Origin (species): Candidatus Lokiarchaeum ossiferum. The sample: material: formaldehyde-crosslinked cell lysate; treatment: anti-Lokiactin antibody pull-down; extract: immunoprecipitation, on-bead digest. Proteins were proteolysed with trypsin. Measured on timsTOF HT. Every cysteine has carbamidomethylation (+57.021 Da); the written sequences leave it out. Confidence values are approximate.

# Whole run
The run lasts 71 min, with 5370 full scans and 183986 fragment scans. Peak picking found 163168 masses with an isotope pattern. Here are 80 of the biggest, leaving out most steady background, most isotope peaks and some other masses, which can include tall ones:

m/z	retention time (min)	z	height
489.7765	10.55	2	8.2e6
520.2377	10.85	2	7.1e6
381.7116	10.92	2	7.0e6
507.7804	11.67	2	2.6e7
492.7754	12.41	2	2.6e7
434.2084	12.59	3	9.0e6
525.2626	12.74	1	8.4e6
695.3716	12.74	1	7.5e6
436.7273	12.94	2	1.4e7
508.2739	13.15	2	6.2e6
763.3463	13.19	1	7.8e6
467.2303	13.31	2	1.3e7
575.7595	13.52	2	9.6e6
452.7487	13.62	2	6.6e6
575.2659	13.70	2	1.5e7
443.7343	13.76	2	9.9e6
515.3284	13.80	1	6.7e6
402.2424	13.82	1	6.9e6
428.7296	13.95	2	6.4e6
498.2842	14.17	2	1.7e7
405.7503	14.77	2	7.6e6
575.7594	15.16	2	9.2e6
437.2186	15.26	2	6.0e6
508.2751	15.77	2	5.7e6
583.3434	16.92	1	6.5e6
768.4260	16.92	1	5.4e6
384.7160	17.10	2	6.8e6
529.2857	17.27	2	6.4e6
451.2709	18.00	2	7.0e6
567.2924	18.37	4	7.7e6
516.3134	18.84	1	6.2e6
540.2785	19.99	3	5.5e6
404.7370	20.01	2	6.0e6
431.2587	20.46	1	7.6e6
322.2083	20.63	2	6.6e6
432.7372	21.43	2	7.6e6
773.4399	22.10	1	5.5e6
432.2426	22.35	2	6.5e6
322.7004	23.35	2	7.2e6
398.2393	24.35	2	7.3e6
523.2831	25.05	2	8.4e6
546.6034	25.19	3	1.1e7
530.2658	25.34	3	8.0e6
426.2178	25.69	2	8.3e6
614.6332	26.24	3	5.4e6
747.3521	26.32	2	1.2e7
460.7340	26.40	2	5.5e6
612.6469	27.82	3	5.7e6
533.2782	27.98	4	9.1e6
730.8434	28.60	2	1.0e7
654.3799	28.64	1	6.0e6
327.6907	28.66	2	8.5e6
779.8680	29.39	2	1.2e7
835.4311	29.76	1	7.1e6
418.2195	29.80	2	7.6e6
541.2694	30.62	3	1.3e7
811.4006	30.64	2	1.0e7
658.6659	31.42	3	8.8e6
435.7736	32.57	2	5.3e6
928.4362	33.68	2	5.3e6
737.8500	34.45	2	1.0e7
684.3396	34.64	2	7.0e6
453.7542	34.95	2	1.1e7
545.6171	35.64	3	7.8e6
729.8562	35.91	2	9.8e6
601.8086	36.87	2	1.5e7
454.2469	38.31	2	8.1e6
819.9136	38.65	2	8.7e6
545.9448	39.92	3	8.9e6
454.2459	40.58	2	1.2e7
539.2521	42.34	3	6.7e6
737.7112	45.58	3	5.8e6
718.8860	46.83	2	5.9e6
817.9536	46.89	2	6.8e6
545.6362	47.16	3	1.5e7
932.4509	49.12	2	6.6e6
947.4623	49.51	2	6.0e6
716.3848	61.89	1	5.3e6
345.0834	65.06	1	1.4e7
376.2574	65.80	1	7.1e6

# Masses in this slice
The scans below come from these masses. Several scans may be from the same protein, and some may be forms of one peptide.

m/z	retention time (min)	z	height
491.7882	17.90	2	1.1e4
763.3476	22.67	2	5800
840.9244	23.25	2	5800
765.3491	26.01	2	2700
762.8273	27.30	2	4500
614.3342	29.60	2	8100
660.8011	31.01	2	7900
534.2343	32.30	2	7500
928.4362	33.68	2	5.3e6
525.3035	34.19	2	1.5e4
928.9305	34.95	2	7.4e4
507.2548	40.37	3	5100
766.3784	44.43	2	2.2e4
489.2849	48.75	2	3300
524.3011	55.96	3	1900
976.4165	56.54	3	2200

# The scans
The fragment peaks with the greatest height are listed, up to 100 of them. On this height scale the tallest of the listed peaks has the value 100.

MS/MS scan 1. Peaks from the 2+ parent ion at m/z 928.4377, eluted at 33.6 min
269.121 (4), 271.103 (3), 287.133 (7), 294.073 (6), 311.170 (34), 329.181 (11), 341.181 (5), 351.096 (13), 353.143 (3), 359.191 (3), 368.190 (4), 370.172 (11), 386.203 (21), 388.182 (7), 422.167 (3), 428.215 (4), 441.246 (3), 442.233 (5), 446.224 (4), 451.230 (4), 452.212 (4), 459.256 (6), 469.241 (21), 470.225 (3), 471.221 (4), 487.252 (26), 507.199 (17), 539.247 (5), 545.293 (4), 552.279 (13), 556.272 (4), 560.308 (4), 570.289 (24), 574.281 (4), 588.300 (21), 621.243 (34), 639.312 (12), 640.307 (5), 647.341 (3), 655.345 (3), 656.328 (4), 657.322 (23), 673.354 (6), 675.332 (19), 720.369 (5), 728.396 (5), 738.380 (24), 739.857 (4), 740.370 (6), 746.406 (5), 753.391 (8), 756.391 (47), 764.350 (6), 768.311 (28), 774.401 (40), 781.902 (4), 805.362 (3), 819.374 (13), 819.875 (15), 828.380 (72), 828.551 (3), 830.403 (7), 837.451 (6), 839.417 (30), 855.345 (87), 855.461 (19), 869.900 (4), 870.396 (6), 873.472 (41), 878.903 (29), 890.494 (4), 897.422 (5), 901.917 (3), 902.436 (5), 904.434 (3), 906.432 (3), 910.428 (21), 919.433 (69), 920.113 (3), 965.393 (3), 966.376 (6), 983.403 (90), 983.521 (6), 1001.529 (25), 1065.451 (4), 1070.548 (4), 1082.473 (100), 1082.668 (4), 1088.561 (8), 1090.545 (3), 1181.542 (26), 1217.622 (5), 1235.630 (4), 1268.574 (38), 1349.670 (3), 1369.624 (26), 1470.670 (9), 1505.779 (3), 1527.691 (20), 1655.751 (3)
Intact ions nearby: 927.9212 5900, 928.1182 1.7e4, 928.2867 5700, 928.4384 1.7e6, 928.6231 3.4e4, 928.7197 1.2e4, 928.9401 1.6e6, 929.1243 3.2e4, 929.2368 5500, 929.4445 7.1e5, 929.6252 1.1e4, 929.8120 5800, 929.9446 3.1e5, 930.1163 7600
Peak labels:
y2	294.073
y3	351.096
y4	507.199
y5	621.243
y6	768.311
y7	855.345
y8	983.403
y9	1082.473
y10	1181.542
y11	1268.574
y12	1369.624
y13	1470.670
y14	1527.691
y14++	764.350
y15	1655.751
y15++	828.380
y16++	878.903
b3	329.181
b4	386.203
b5	487.252
b6	588.300
b7	675.332
b8	774.401
b9	873.472
b10	1001.529
b11	1088.561
b12	1235.630
b13	1349.670
b14	1505.779
b14++	753.391
b15++	781.902
b16++	839.417
y8-H2O	965.393
y8-NH3	966.376
y9-NH3	1065.451
y15-H2O++	819.374
y16-H2O++	869.900
y16-NH3++	870.396
b3-H2O	311.170
b4-H2O	368.190
b5-H2O	469.241
b5-NH3	470.225
b6-H2O	570.289
b7-H2O	657.322
b8-H2O	756.391
b9-H2O	855.461
b10-H2O	983.521
b11-H2O	1070.548
b12-H2O	1217.622
b16-H2O++	830.403
a5	459.256
a6	560.308
a7	647.341
a8	746.406
precursor-H2O++	919.433
int(TQGT)	388.182
y15-H2O++ 13C	819.875
Proposed peptides:
1. VTQGTTSVVQSFNRGDC, confident, 99%

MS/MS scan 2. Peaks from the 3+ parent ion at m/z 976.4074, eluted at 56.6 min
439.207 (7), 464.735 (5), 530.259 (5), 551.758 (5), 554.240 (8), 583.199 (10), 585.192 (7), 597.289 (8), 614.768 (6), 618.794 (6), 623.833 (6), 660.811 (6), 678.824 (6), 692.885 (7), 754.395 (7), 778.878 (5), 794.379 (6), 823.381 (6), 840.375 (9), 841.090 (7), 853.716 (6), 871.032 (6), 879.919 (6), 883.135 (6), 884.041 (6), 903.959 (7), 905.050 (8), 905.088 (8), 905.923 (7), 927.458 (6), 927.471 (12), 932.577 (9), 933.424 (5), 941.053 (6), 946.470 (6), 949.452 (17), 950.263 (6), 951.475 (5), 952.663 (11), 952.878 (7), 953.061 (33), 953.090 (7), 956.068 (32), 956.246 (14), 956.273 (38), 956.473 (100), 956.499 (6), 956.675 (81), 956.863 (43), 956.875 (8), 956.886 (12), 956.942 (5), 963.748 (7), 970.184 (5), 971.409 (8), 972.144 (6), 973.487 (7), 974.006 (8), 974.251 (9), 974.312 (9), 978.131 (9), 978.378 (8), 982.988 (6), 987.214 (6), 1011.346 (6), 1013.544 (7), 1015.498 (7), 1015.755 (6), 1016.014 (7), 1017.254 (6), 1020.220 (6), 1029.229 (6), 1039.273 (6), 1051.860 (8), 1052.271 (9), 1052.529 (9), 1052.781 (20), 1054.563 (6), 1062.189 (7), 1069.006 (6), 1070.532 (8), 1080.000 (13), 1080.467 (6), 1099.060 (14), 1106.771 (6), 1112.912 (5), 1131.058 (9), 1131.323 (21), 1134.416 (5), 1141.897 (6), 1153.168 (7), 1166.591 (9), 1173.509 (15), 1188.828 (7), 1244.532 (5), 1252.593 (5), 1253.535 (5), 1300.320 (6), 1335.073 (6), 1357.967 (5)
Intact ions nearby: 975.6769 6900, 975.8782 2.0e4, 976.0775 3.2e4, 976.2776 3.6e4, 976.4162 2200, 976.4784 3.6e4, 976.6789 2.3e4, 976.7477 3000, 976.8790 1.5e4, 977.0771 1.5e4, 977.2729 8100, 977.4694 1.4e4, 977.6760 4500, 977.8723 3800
Peak labels:
y14++	840.375
b4	583.199
y21-NH3++	1244.532
Proposed peptides:
1. CVYCGTCTVFCPFDAIHVYEDGEK, possible, 60%
2. something else, possible, 40%

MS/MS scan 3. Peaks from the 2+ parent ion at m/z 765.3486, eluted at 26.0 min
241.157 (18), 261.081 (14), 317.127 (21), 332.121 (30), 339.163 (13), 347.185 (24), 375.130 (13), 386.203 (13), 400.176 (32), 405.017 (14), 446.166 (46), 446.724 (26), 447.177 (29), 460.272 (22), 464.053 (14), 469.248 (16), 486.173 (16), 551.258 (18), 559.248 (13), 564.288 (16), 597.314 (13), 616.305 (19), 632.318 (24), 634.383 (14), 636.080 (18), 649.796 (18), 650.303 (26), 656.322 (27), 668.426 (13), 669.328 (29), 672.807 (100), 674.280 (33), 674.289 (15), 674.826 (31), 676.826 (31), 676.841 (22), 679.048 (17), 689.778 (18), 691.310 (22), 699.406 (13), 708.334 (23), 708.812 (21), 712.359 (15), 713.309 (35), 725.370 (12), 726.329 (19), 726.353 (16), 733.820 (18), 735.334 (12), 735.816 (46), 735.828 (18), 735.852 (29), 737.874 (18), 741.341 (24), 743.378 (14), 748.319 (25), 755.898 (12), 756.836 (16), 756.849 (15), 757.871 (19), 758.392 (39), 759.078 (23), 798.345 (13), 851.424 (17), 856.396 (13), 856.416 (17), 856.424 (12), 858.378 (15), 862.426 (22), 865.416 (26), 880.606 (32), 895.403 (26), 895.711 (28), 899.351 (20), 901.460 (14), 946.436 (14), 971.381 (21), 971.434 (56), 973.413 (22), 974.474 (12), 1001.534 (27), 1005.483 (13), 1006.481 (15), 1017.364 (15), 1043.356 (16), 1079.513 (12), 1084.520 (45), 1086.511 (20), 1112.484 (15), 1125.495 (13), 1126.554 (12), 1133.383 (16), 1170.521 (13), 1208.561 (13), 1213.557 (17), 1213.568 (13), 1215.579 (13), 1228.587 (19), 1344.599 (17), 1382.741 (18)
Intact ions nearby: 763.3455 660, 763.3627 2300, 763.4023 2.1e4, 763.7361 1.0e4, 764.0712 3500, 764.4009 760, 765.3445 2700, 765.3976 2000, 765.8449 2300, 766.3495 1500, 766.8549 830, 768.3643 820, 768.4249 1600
Peak labels:
y5	469.248
y6	597.314
y7	725.370
y8	856.416
y9	971.434
y10	1084.520
y11	1213.568
y12	1344.599
y12++	672.807
y13++	708.334
b3	317.127
b4	446.166
b5	559.248
b6	674.280
precursor-NH3++	756.836
int(DMQ)	375.130
Proposed peptides:
1. NAMEIDMQQHGGAK, confident, 99%

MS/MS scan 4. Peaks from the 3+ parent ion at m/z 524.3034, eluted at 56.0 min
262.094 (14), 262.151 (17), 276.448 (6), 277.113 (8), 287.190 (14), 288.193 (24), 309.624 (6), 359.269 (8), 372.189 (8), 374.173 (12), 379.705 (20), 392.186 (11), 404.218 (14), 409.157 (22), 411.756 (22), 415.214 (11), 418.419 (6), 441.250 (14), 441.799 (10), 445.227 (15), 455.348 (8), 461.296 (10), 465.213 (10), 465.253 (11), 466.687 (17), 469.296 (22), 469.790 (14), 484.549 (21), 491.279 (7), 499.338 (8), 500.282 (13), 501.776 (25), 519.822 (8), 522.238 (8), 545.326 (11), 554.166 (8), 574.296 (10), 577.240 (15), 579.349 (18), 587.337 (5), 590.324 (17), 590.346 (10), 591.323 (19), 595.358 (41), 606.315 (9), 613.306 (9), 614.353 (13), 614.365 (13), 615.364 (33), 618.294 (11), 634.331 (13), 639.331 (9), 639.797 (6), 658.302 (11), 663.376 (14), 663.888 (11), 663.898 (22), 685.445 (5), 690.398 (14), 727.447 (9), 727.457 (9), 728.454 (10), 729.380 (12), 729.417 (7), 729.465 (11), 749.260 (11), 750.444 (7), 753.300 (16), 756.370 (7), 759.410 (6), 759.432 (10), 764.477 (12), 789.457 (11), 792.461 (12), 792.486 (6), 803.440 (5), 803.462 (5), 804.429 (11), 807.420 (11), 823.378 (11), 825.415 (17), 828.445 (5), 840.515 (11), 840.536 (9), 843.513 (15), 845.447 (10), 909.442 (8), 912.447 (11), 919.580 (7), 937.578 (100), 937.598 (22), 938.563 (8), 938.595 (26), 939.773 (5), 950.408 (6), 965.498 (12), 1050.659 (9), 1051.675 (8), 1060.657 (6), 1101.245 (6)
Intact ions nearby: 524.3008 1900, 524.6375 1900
Peak labels:
y4	499.338
y5	614.365
y6	727.447
y7	840.536
y8	937.578
y8++	469.296
y9	1050.659
y11++	663.888
y12++	729.417
b3	374.173
b5	634.331
b11++	663.376
y7-H2O++	411.756
y8-H2O	919.580
Proposed peptides:
1. IMEFLPLIDRPVK, confident, 99%

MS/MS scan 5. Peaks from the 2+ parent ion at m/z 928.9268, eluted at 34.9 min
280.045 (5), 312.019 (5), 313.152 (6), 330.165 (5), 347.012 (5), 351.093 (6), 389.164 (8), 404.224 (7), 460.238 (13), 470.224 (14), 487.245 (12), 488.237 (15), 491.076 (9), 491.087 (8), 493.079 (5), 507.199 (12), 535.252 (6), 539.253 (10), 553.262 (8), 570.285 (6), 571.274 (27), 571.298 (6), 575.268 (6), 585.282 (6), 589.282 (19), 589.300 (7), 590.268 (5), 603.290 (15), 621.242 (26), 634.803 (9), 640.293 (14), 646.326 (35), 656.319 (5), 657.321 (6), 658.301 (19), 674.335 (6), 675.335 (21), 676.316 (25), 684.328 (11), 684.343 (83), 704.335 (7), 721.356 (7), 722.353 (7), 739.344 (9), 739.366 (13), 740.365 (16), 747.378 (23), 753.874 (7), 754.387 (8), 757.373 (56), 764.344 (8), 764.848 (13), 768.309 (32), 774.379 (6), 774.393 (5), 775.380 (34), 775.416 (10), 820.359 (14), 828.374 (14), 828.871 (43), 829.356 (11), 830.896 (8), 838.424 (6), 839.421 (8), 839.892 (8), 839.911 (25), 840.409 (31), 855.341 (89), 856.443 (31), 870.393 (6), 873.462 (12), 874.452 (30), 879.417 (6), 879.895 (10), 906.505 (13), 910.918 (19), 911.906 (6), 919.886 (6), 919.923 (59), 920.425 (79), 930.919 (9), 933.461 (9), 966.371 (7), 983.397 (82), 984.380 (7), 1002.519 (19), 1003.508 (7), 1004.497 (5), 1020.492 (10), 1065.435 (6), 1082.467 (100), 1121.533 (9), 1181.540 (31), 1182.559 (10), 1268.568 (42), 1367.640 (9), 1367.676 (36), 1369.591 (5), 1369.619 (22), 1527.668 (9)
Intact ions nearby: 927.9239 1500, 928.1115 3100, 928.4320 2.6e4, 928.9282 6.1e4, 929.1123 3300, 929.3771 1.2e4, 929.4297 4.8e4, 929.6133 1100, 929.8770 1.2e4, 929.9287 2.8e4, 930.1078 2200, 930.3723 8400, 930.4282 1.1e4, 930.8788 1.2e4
Compared with scan 1, the neutral mass is about 0.98 Da heavier. Shared peaks include that scan's y7, y8, y9, y10, y11, y12, y14 and y14++. Shifted by that mass: scan 1's b3 to 330.165, b5 to 488.237, b6 to 589.282, b7 to 676.316, b8 to 775.380.
Peak labels:
y3	351.093
y4	507.199
y5	621.242
y6	768.309
y7	855.341
y8	983.397
y9	1082.467
y10	1181.540
y11	1268.568
y12	1369.619
y14	1527.668
y14++	764.344
y15++	828.871
b3	330.165
b5	488.237
b6	589.282
b7	676.316
b8	775.380
b9	874.452
b10	1002.519
b14++	753.874
b16++	839.911
y8-NH3	966.371
y9-NH3	1065.435
y15-NH3++	820.359
y16-H2O++	870.393
b5-H2O	470.224
b6-H2O	571.274
b7-H2O	658.301
b8-H2O	757.373
b9-H2O	856.443
b16-H2O++	830.896
a5	460.238
precursor-H2O++	919.923
precursor-NH3++	920.425
int(TQ[Deamidated]GT)	389.164
y14++ 13C	764.848
b16++ 13C	840.409
Proposed peptides:
1. VTQ[Deamidated]GTTSVVQSFNRGDC, probable, 95%

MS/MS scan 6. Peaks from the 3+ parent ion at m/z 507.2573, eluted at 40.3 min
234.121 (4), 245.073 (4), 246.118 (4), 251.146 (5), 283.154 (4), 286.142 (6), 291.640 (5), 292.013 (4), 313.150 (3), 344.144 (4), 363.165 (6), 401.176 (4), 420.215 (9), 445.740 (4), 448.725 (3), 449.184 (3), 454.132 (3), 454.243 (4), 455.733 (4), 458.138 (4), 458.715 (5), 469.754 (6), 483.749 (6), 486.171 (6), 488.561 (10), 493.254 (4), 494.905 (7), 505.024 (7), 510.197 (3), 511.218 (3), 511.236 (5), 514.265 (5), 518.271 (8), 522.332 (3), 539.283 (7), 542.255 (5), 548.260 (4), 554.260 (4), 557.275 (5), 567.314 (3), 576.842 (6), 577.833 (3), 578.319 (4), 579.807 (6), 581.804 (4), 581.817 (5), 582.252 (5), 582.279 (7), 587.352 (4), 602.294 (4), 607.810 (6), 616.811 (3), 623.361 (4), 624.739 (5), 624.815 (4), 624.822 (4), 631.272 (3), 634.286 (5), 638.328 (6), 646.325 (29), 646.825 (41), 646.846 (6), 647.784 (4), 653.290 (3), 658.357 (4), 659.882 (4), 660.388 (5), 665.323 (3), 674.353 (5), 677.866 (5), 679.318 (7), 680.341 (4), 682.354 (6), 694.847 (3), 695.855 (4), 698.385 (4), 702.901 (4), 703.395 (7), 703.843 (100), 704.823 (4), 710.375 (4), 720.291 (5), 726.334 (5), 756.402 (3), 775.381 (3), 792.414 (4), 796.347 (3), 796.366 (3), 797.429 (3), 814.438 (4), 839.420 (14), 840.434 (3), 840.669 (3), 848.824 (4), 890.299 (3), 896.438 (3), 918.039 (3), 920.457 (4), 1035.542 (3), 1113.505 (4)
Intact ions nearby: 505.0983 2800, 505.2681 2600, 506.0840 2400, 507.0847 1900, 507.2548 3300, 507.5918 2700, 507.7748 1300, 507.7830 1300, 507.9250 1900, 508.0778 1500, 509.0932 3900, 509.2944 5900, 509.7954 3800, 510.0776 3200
Peak labels:
y4	511.236
y5	582.279
y5++	291.640
y7	796.366
y10++	581.804
y11++	646.325
y12++	703.843
b4	514.265
b7	839.420
b7++	420.215
b8++	469.754
y12-H2O++	694.847
int(DVA)	286.142
int(DER)	401.176
y11++ 13C	646.825
Proposed peptides:
1. LDERPLDVACGFK, confident, 99%

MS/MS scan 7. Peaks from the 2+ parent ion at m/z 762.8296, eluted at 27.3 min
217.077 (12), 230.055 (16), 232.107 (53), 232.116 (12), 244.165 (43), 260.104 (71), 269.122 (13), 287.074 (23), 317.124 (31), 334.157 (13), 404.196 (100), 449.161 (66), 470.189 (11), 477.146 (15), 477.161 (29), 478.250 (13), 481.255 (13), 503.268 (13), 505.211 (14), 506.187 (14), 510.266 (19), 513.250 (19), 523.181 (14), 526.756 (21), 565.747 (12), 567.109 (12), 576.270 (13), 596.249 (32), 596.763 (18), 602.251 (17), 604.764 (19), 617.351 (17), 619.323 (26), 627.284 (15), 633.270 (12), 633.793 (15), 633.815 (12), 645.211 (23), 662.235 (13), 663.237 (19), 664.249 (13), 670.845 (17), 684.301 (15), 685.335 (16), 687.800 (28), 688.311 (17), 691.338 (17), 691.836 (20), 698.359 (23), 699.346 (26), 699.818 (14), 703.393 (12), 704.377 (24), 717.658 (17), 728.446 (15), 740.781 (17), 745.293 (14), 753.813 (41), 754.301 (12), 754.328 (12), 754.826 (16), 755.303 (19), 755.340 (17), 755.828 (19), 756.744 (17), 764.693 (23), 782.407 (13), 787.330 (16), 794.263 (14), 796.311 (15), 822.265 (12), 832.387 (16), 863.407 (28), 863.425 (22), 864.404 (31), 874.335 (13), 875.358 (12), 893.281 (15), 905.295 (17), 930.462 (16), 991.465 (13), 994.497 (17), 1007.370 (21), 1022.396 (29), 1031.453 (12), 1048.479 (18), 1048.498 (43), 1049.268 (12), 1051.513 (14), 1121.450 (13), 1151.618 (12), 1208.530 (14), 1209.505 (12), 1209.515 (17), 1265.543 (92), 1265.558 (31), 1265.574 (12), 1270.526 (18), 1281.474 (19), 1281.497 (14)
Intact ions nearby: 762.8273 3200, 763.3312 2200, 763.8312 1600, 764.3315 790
Peak labels:
y2	244.165
y3	404.196
y4	503.268
y6	703.393
y7	863.407
y8	991.465
y9	1048.498
y10	1208.530
y10++	604.764
y11	1265.543
y11++	633.270
b2	260.104
b3	317.124
b4	477.161
b6	662.235
b7	822.265
b9	1022.396
b10	1121.450
b11	1281.474
y9-NH3	1031.453
y10-NH3++	596.249
b6-NH3	645.211
a2	232.116
a4	449.161
precursor-H2O++	753.813
precursor-NH3++	754.301
y7 13C	864.404
Proposed peptides:
1. CVGCGQCSIVCPK, confident, 99%

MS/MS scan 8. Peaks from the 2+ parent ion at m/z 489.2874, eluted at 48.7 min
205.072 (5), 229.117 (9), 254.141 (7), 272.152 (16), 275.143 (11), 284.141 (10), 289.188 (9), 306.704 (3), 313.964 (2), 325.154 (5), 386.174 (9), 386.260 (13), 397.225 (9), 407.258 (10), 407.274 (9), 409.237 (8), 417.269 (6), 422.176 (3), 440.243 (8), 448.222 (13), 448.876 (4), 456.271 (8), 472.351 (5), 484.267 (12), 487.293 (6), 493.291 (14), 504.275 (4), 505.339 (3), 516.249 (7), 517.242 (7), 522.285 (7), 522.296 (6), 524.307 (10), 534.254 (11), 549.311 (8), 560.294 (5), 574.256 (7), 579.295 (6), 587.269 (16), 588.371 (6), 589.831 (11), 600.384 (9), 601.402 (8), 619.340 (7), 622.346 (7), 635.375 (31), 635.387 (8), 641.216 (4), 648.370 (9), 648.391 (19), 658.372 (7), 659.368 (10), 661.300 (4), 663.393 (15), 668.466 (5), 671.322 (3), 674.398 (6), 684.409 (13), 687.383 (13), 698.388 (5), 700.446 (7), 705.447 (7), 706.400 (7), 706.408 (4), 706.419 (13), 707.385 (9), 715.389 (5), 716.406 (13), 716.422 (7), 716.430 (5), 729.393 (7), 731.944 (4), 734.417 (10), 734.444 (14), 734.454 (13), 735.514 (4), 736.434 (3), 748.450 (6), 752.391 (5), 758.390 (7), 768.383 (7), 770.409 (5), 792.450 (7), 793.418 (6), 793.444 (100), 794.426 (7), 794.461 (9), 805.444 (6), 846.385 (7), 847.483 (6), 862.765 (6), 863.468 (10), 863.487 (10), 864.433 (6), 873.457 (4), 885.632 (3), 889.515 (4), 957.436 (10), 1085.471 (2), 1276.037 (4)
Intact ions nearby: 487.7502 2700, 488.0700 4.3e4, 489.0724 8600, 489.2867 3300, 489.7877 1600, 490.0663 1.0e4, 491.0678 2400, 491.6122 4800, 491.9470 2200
Peak labels:
y3	407.258
y4	522.296
y5	635.375
y6	706.419
y7	793.444
y7++	397.225
y4-H2O	504.275
y8-NH3	889.515
Proposed peptides:
1. ALSAIDFIK, likely, 80%
2. something else, unlikely, 20%

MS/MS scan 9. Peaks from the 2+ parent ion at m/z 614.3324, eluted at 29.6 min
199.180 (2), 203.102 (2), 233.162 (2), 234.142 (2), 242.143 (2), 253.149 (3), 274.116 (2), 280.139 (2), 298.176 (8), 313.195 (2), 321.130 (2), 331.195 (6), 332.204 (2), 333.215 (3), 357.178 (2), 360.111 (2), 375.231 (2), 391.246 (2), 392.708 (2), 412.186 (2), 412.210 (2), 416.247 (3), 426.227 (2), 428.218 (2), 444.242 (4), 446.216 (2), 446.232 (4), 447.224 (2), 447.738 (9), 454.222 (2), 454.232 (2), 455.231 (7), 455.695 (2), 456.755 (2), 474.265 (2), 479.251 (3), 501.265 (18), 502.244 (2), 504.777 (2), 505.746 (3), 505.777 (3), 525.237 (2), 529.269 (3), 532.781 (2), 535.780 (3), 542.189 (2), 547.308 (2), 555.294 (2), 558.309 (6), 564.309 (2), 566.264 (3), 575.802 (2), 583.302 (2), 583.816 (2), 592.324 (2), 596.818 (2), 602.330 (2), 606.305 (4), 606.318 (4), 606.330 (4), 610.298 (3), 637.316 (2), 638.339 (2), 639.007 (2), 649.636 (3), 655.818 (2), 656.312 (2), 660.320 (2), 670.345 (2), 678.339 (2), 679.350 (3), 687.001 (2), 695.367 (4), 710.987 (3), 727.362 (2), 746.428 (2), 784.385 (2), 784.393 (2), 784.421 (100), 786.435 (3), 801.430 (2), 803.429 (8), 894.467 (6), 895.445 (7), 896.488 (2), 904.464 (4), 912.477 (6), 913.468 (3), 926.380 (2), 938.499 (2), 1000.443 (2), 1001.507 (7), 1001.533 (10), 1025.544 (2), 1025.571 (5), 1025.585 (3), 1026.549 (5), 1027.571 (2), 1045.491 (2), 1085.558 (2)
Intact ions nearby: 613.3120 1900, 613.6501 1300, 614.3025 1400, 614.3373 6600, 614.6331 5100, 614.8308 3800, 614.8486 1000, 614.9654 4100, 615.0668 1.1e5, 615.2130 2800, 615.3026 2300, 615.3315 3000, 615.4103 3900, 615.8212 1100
Peak labels:
y2	234.142
y3	331.195
y4	446.232
y7	784.421
y7++	392.708
y8	912.477
y9	1025.571
b2	203.102
b4	444.242
y4-H2O	428.218
y6-NH3	670.345
y8-H2O	894.467
y8-NH3	895.445
y8-H2O++	447.738
y9-NH3++	504.777
y10-NH3++	555.294
b3-H2O	298.176
b4-H2O	426.227
a4	416.247
int(QID)	357.178
Proposed peptides:
1. TTLQPQIDPSK, confident, 99%

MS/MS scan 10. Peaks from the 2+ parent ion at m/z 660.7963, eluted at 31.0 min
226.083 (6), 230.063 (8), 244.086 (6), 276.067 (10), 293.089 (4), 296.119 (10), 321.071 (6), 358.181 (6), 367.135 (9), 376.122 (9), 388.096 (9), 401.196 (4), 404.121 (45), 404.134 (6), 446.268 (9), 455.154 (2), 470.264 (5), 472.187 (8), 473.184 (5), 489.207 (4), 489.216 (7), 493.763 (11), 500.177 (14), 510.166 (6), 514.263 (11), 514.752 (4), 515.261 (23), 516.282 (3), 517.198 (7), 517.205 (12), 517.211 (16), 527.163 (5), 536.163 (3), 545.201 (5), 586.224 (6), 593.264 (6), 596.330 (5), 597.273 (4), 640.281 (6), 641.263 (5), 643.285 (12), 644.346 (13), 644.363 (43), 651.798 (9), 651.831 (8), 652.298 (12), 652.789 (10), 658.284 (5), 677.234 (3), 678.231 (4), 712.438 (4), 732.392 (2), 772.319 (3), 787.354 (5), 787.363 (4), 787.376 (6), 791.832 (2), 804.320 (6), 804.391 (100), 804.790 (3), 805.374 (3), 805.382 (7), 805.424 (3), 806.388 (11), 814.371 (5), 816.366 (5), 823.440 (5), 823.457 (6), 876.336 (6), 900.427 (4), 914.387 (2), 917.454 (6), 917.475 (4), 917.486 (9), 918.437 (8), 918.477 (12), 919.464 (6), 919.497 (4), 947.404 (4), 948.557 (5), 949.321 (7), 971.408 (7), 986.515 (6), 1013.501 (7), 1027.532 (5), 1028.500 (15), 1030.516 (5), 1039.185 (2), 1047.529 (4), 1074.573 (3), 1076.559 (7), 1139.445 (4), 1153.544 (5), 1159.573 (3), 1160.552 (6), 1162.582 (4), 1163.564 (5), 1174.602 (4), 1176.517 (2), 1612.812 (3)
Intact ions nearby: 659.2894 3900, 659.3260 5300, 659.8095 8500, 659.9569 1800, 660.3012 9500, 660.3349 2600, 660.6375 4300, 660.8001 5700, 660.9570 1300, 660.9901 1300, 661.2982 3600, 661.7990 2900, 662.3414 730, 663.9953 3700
Peak labels:
y4	446.268
y6	644.363
y7	804.391
y8	917.475
y10	1160.552
b2	276.067
b3	404.121
b4	517.205
b5	677.234
y7-NH3	787.363
y9-H2O	1027.532
y9-NH3	1028.500
y9-H2O++	514.263
y9-NH3++	514.752
b4-NH3	500.177
a3	376.122
precursor-H2O++	651.798
precursor-NH3++	652.298
Proposed peptides:
1. CDQICPTDAIK, confident, 99%

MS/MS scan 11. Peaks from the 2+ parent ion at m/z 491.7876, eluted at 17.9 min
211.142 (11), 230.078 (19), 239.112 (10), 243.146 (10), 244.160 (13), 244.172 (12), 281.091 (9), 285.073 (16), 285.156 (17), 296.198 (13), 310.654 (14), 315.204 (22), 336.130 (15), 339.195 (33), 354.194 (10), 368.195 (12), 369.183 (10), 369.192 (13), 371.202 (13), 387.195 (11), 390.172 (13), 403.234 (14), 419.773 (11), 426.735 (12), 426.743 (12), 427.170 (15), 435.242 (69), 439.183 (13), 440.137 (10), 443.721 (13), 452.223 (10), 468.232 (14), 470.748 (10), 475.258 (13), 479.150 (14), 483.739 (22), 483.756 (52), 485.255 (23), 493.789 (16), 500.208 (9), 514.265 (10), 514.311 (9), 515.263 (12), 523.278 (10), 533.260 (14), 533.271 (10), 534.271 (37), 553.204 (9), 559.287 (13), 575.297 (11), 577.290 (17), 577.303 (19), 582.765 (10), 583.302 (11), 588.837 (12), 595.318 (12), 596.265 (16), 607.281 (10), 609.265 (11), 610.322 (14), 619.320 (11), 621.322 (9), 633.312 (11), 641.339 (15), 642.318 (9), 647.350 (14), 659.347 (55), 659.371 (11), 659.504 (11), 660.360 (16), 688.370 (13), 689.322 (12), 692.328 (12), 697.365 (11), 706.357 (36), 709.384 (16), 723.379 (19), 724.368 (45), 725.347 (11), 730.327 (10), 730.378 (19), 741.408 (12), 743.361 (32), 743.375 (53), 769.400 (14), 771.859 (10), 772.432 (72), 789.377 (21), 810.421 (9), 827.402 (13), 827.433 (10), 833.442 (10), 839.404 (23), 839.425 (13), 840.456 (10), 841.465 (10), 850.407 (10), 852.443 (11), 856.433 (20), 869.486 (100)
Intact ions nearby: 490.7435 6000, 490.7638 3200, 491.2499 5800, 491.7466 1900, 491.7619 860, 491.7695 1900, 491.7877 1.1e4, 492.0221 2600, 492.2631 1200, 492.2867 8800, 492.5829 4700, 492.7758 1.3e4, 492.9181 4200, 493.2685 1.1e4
Peak labels:
y3	403.234
y5	659.347
y6	772.432
y7	869.486
y7++	435.242
b2	211.142
y4-NH3	514.265
y5-NH3	642.318
y7-NH3	852.443
y7-NH3++	426.735
int(PIQQQ)	595.318
int(PIQQQQ)	723.379
Proposed peptides:
1. IPIQQQQK, probable, 90%

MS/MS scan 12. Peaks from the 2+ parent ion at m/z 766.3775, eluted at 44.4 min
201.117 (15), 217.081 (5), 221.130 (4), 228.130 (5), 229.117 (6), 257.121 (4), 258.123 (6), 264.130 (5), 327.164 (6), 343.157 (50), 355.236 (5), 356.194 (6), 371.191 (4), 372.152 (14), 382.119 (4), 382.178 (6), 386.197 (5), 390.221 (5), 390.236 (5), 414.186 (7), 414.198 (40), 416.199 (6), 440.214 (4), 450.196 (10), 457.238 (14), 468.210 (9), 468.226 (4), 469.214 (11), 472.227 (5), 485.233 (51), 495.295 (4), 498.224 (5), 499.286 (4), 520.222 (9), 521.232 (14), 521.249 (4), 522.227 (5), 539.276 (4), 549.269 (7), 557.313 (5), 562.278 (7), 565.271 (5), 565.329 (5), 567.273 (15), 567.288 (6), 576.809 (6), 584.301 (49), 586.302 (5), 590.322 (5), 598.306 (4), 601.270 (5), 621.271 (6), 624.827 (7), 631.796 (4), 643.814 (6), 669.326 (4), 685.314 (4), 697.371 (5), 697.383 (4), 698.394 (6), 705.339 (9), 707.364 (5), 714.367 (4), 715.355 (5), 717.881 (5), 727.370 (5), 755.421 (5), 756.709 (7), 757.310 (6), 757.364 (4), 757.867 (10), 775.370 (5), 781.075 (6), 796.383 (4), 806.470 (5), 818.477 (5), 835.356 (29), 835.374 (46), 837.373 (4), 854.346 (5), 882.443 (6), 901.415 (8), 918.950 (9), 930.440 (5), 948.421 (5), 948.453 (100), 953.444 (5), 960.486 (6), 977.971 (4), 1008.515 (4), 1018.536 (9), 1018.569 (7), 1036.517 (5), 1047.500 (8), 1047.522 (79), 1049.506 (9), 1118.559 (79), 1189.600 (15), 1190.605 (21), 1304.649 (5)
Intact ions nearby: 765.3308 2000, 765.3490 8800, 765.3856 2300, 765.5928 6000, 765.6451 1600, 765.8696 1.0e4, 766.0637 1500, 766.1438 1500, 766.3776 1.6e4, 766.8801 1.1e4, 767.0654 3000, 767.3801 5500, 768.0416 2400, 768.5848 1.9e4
Peak labels:
y4	520.222
y7	835.374
y8	948.453
y9	1047.522
y10	1118.559
y11	1189.600
b2	229.117
b3	343.157
b4	414.198
b5	485.233
b6	584.301
b7	697.383
y8-H2O	930.440
y11-H2O++	586.302
y12-NH3++	643.814
b5-NH3	468.210
b6-NH3	567.273
a5	457.238
precursor-H2O++	757.364
precursor-NH3++	757.867
int(DT)	217.081
int(NAA)	257.121
int(NAAV)	356.194
y11 13C	1190.605
Proposed peptides:
1. DLNAAVIDTVDEEK, confident, 99%

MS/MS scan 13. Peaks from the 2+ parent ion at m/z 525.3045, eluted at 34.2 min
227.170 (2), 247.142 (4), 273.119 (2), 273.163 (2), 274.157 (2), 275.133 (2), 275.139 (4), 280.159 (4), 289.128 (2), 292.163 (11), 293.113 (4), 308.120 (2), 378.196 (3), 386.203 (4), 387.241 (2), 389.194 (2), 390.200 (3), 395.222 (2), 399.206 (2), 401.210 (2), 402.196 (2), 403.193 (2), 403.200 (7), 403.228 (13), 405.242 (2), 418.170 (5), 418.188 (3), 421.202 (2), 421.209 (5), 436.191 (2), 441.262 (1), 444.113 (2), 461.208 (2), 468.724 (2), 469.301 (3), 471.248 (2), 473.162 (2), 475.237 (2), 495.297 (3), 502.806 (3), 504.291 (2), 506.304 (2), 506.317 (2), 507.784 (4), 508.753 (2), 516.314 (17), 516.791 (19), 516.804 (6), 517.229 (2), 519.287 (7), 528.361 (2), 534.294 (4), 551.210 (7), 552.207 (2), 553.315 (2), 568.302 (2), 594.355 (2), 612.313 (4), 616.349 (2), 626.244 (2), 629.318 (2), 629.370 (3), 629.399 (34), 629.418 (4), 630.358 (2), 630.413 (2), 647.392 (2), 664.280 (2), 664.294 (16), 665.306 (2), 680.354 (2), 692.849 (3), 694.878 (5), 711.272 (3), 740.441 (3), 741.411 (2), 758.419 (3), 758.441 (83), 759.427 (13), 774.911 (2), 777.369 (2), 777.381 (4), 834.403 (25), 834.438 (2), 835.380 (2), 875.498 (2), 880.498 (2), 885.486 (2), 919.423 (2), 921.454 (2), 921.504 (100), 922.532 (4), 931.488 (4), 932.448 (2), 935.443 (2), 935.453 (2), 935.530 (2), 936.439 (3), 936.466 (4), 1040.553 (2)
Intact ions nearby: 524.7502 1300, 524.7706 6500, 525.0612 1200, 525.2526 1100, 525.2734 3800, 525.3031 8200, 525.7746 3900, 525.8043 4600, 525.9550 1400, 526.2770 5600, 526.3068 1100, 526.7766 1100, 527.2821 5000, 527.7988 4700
Peak labels:
y3	403.228
y4	516.314
y5	629.399
y6	758.441
y7	921.504
b2	292.163
b3	421.209
b4	534.294
b7	875.498
y2-NH3	273.119
y3-NH3	386.203
y6-NH3	741.411
b2-H2O	274.157
b2-NH3	275.139
b3-H2O	403.200
b5-H2O	629.370
b5-NH3	630.358
precursor-NH3++	516.791
int(YE)	293.113
int(ELIL)	469.301
Proposed peptides:
1. KYELILDR, confident, 99%

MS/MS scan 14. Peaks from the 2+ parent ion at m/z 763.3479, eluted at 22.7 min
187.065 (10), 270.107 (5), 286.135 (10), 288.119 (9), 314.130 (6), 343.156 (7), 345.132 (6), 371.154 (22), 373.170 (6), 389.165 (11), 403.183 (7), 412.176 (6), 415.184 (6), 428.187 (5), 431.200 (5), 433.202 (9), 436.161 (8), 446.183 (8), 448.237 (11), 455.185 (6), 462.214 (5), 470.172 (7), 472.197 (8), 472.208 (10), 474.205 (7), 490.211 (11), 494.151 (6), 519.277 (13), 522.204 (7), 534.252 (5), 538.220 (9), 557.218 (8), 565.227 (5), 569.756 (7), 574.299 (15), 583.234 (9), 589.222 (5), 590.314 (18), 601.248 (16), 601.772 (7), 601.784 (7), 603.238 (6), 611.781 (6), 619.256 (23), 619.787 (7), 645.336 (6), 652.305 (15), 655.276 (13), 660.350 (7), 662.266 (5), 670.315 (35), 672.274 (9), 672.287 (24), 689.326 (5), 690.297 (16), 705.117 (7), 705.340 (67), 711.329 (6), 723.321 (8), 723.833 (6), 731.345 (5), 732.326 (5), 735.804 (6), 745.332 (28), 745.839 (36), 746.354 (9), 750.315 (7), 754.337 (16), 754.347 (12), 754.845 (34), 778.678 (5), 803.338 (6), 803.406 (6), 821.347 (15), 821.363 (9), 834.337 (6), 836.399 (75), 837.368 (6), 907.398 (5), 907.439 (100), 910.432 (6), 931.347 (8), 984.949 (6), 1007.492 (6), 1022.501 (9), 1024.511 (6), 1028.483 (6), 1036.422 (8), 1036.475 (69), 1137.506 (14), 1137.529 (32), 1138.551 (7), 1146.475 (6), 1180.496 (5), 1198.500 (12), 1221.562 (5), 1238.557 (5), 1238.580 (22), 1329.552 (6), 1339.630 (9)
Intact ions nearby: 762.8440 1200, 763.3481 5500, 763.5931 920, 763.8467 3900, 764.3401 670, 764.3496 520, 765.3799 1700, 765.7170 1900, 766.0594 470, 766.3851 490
Peak labels: -
Proposed peptides: no confident match

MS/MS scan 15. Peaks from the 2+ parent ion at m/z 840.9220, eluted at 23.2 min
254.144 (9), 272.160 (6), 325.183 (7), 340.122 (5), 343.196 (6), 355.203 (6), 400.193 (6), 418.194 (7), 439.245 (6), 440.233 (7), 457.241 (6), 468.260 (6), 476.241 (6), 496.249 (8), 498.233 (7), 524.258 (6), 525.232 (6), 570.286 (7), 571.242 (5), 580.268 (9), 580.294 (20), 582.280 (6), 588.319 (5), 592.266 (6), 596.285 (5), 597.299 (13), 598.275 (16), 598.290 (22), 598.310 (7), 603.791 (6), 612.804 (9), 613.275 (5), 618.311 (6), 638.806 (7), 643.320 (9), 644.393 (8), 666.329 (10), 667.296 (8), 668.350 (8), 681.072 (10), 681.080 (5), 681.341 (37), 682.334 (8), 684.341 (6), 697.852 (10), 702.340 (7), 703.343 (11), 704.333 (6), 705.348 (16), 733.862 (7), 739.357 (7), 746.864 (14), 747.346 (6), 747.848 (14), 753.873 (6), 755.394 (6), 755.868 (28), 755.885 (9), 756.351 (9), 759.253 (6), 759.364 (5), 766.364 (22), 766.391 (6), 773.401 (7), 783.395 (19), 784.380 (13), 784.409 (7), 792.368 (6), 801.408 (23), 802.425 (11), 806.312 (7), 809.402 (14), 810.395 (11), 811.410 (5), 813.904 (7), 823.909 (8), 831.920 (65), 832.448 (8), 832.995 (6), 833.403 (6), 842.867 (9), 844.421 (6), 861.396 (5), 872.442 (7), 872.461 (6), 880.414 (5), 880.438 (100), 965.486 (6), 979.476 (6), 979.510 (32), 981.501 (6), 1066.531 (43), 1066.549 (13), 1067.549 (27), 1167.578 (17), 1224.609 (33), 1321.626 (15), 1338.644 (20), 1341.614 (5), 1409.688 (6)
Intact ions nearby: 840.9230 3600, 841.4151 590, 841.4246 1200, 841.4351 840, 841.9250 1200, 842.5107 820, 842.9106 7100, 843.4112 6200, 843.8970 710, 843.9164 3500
Peak labels:
y6	580.294
y7	681.341
y8	809.402
y9	880.438
y10	979.510
y11	1066.531
y12	1167.578
y13	1224.609
y13++	612.804
y14	1338.644
y15	1409.688
y15++	705.348
y16++	755.868
b3	272.160
b4	343.196
b5	457.241
b8	702.340
b9	801.408
b10	872.442
y8-NH3	792.368
y13-H2O++	603.791
y14-NH3	1321.626
y16-H2O++	746.864
y16-NH3++	747.346
b4-H2O	325.183
b6-H2O	496.249
b7-H2O	597.299
b7-NH3	598.290
b8-H2O	684.341
b9-H2O	783.395
b9-NH3	784.380
precursor-H2O++	831.920
Proposed peptides:
1. GITANGTSVAQTGSTTSK, confident, 99%

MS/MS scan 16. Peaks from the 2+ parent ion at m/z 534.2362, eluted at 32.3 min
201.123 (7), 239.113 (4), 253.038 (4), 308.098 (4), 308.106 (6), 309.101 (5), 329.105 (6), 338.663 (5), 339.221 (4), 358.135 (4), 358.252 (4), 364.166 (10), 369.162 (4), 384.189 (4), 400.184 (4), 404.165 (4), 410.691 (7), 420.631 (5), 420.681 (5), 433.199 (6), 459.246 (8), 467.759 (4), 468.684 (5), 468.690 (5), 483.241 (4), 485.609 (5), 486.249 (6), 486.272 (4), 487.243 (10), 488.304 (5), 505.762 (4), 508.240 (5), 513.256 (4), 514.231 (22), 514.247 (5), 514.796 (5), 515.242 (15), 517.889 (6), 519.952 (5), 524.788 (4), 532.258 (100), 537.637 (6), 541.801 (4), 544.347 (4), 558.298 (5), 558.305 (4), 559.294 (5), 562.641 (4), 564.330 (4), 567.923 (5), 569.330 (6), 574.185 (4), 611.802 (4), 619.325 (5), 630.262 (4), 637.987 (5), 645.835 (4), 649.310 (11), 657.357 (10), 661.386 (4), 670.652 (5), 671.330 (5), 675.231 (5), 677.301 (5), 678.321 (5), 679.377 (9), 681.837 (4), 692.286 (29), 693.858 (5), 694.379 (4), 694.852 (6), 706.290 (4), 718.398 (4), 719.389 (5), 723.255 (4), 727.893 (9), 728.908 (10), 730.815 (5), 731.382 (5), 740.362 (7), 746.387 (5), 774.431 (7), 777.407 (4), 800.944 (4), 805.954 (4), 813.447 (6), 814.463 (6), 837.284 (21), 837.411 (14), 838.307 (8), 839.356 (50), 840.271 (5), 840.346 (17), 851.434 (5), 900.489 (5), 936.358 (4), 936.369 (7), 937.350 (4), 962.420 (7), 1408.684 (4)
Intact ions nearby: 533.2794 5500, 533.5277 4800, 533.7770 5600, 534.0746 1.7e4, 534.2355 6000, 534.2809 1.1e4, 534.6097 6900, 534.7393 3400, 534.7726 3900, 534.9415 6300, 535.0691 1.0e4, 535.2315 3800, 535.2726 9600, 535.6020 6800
Peak labels:
y3	364.166
y5	532.258
y6	692.286
y7	839.356
a2	201.123
Proposed peptides:
1. DIFCPACGK, confident, 98%

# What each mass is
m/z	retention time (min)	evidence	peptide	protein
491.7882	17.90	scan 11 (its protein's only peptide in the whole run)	IPIQQQQK	Winged helix-turn-helix transcriptional regulator (A0ABY6HNI4) (rests on one peptide)
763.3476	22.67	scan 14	unassigned	-
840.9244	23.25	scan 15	GITANGTSVAQTGSTTSK	Zinc-ribbon domain-containing protein (A0ABY6HQ00)
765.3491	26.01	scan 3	NAMEIDMQQHGGAK	V-type proton ATPase subunit E (A0ABY6HZ61)
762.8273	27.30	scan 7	CVGCGQCSIVCPK	NAD(P)H-quinone oxidoreductase subunit I, chloroplastic (A0ABY6HK54)
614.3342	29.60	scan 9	TTLQPQIDPSK	Zinc-ribbon domain-containing protein (A0ABY6HQ00)
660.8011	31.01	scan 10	CDQICPTDAIK	NAD(P)H-quinone oxidoreductase subunit I, chloroplastic (A0ABY6HK54)
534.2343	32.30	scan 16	DIFCPACGK	Zinc-ribbon domain-containing protein (A0ABY6HQ00)
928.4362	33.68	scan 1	VTQGTTSVVQSFNRGDC	-
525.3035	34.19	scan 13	KYELILDR	NAD(P)H-quinone oxidoreductase subunit I, chloroplastic (A0ABY6HK54)
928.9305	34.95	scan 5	VTQ[Deamidated]GTTSVVQSFNRGDC	-
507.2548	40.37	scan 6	LDERPLDVACGFK	V-type proton ATPase subunit E (A0ABY6HZ61)
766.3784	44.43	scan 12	DLNAAVIDTVDEEK	NAD(P)H-quinone oxidoreductase subunit I, chloroplastic (A0ABY6HK54)
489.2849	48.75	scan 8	ALSAIDFIK (uncertain)	V-type proton ATPase subunit E (A0ABY6HZ61), if the peptide is right
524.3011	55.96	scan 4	IMEFLPLIDRPVK	V-type proton ATPase subunit E (A0ABY6HZ61)
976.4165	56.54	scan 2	CVYCGTCTVFCPFDAIHVYEDGEK (uncertain)	NAD(P)H-quinone oxidoreductase subunit I, chloroplastic (A0ABY6HK54), if the peptide is right

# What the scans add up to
- Scans 3, 4 and 6: 3 peptides of V-type proton ATPase subunit E (NEF87_004139, A0ABY6HZ61). These scans cover residues 116-128, 157-169 and 211-224 of its 228 residues. Scan 8 may belong here too.
- Scans 7, 10, 12 and 13: 4 peptides of NAD(P)H-quinone oxidoreductase subunit I, chloroplastic (NEF87_000190, A0ABY6HK54). These scans cover residues 25-32, 35-47, 65-78 and 169-179 of its 251 residues. Scan 2 may belong here too.
- Scans 9, 15 and 16: 3 peptides of Zinc-ribbon domain-containing protein (NEF87_001693, A0ABY6HQ00). These scans cover residues 401-418, 450-460 and 472-480 of its 524 residues.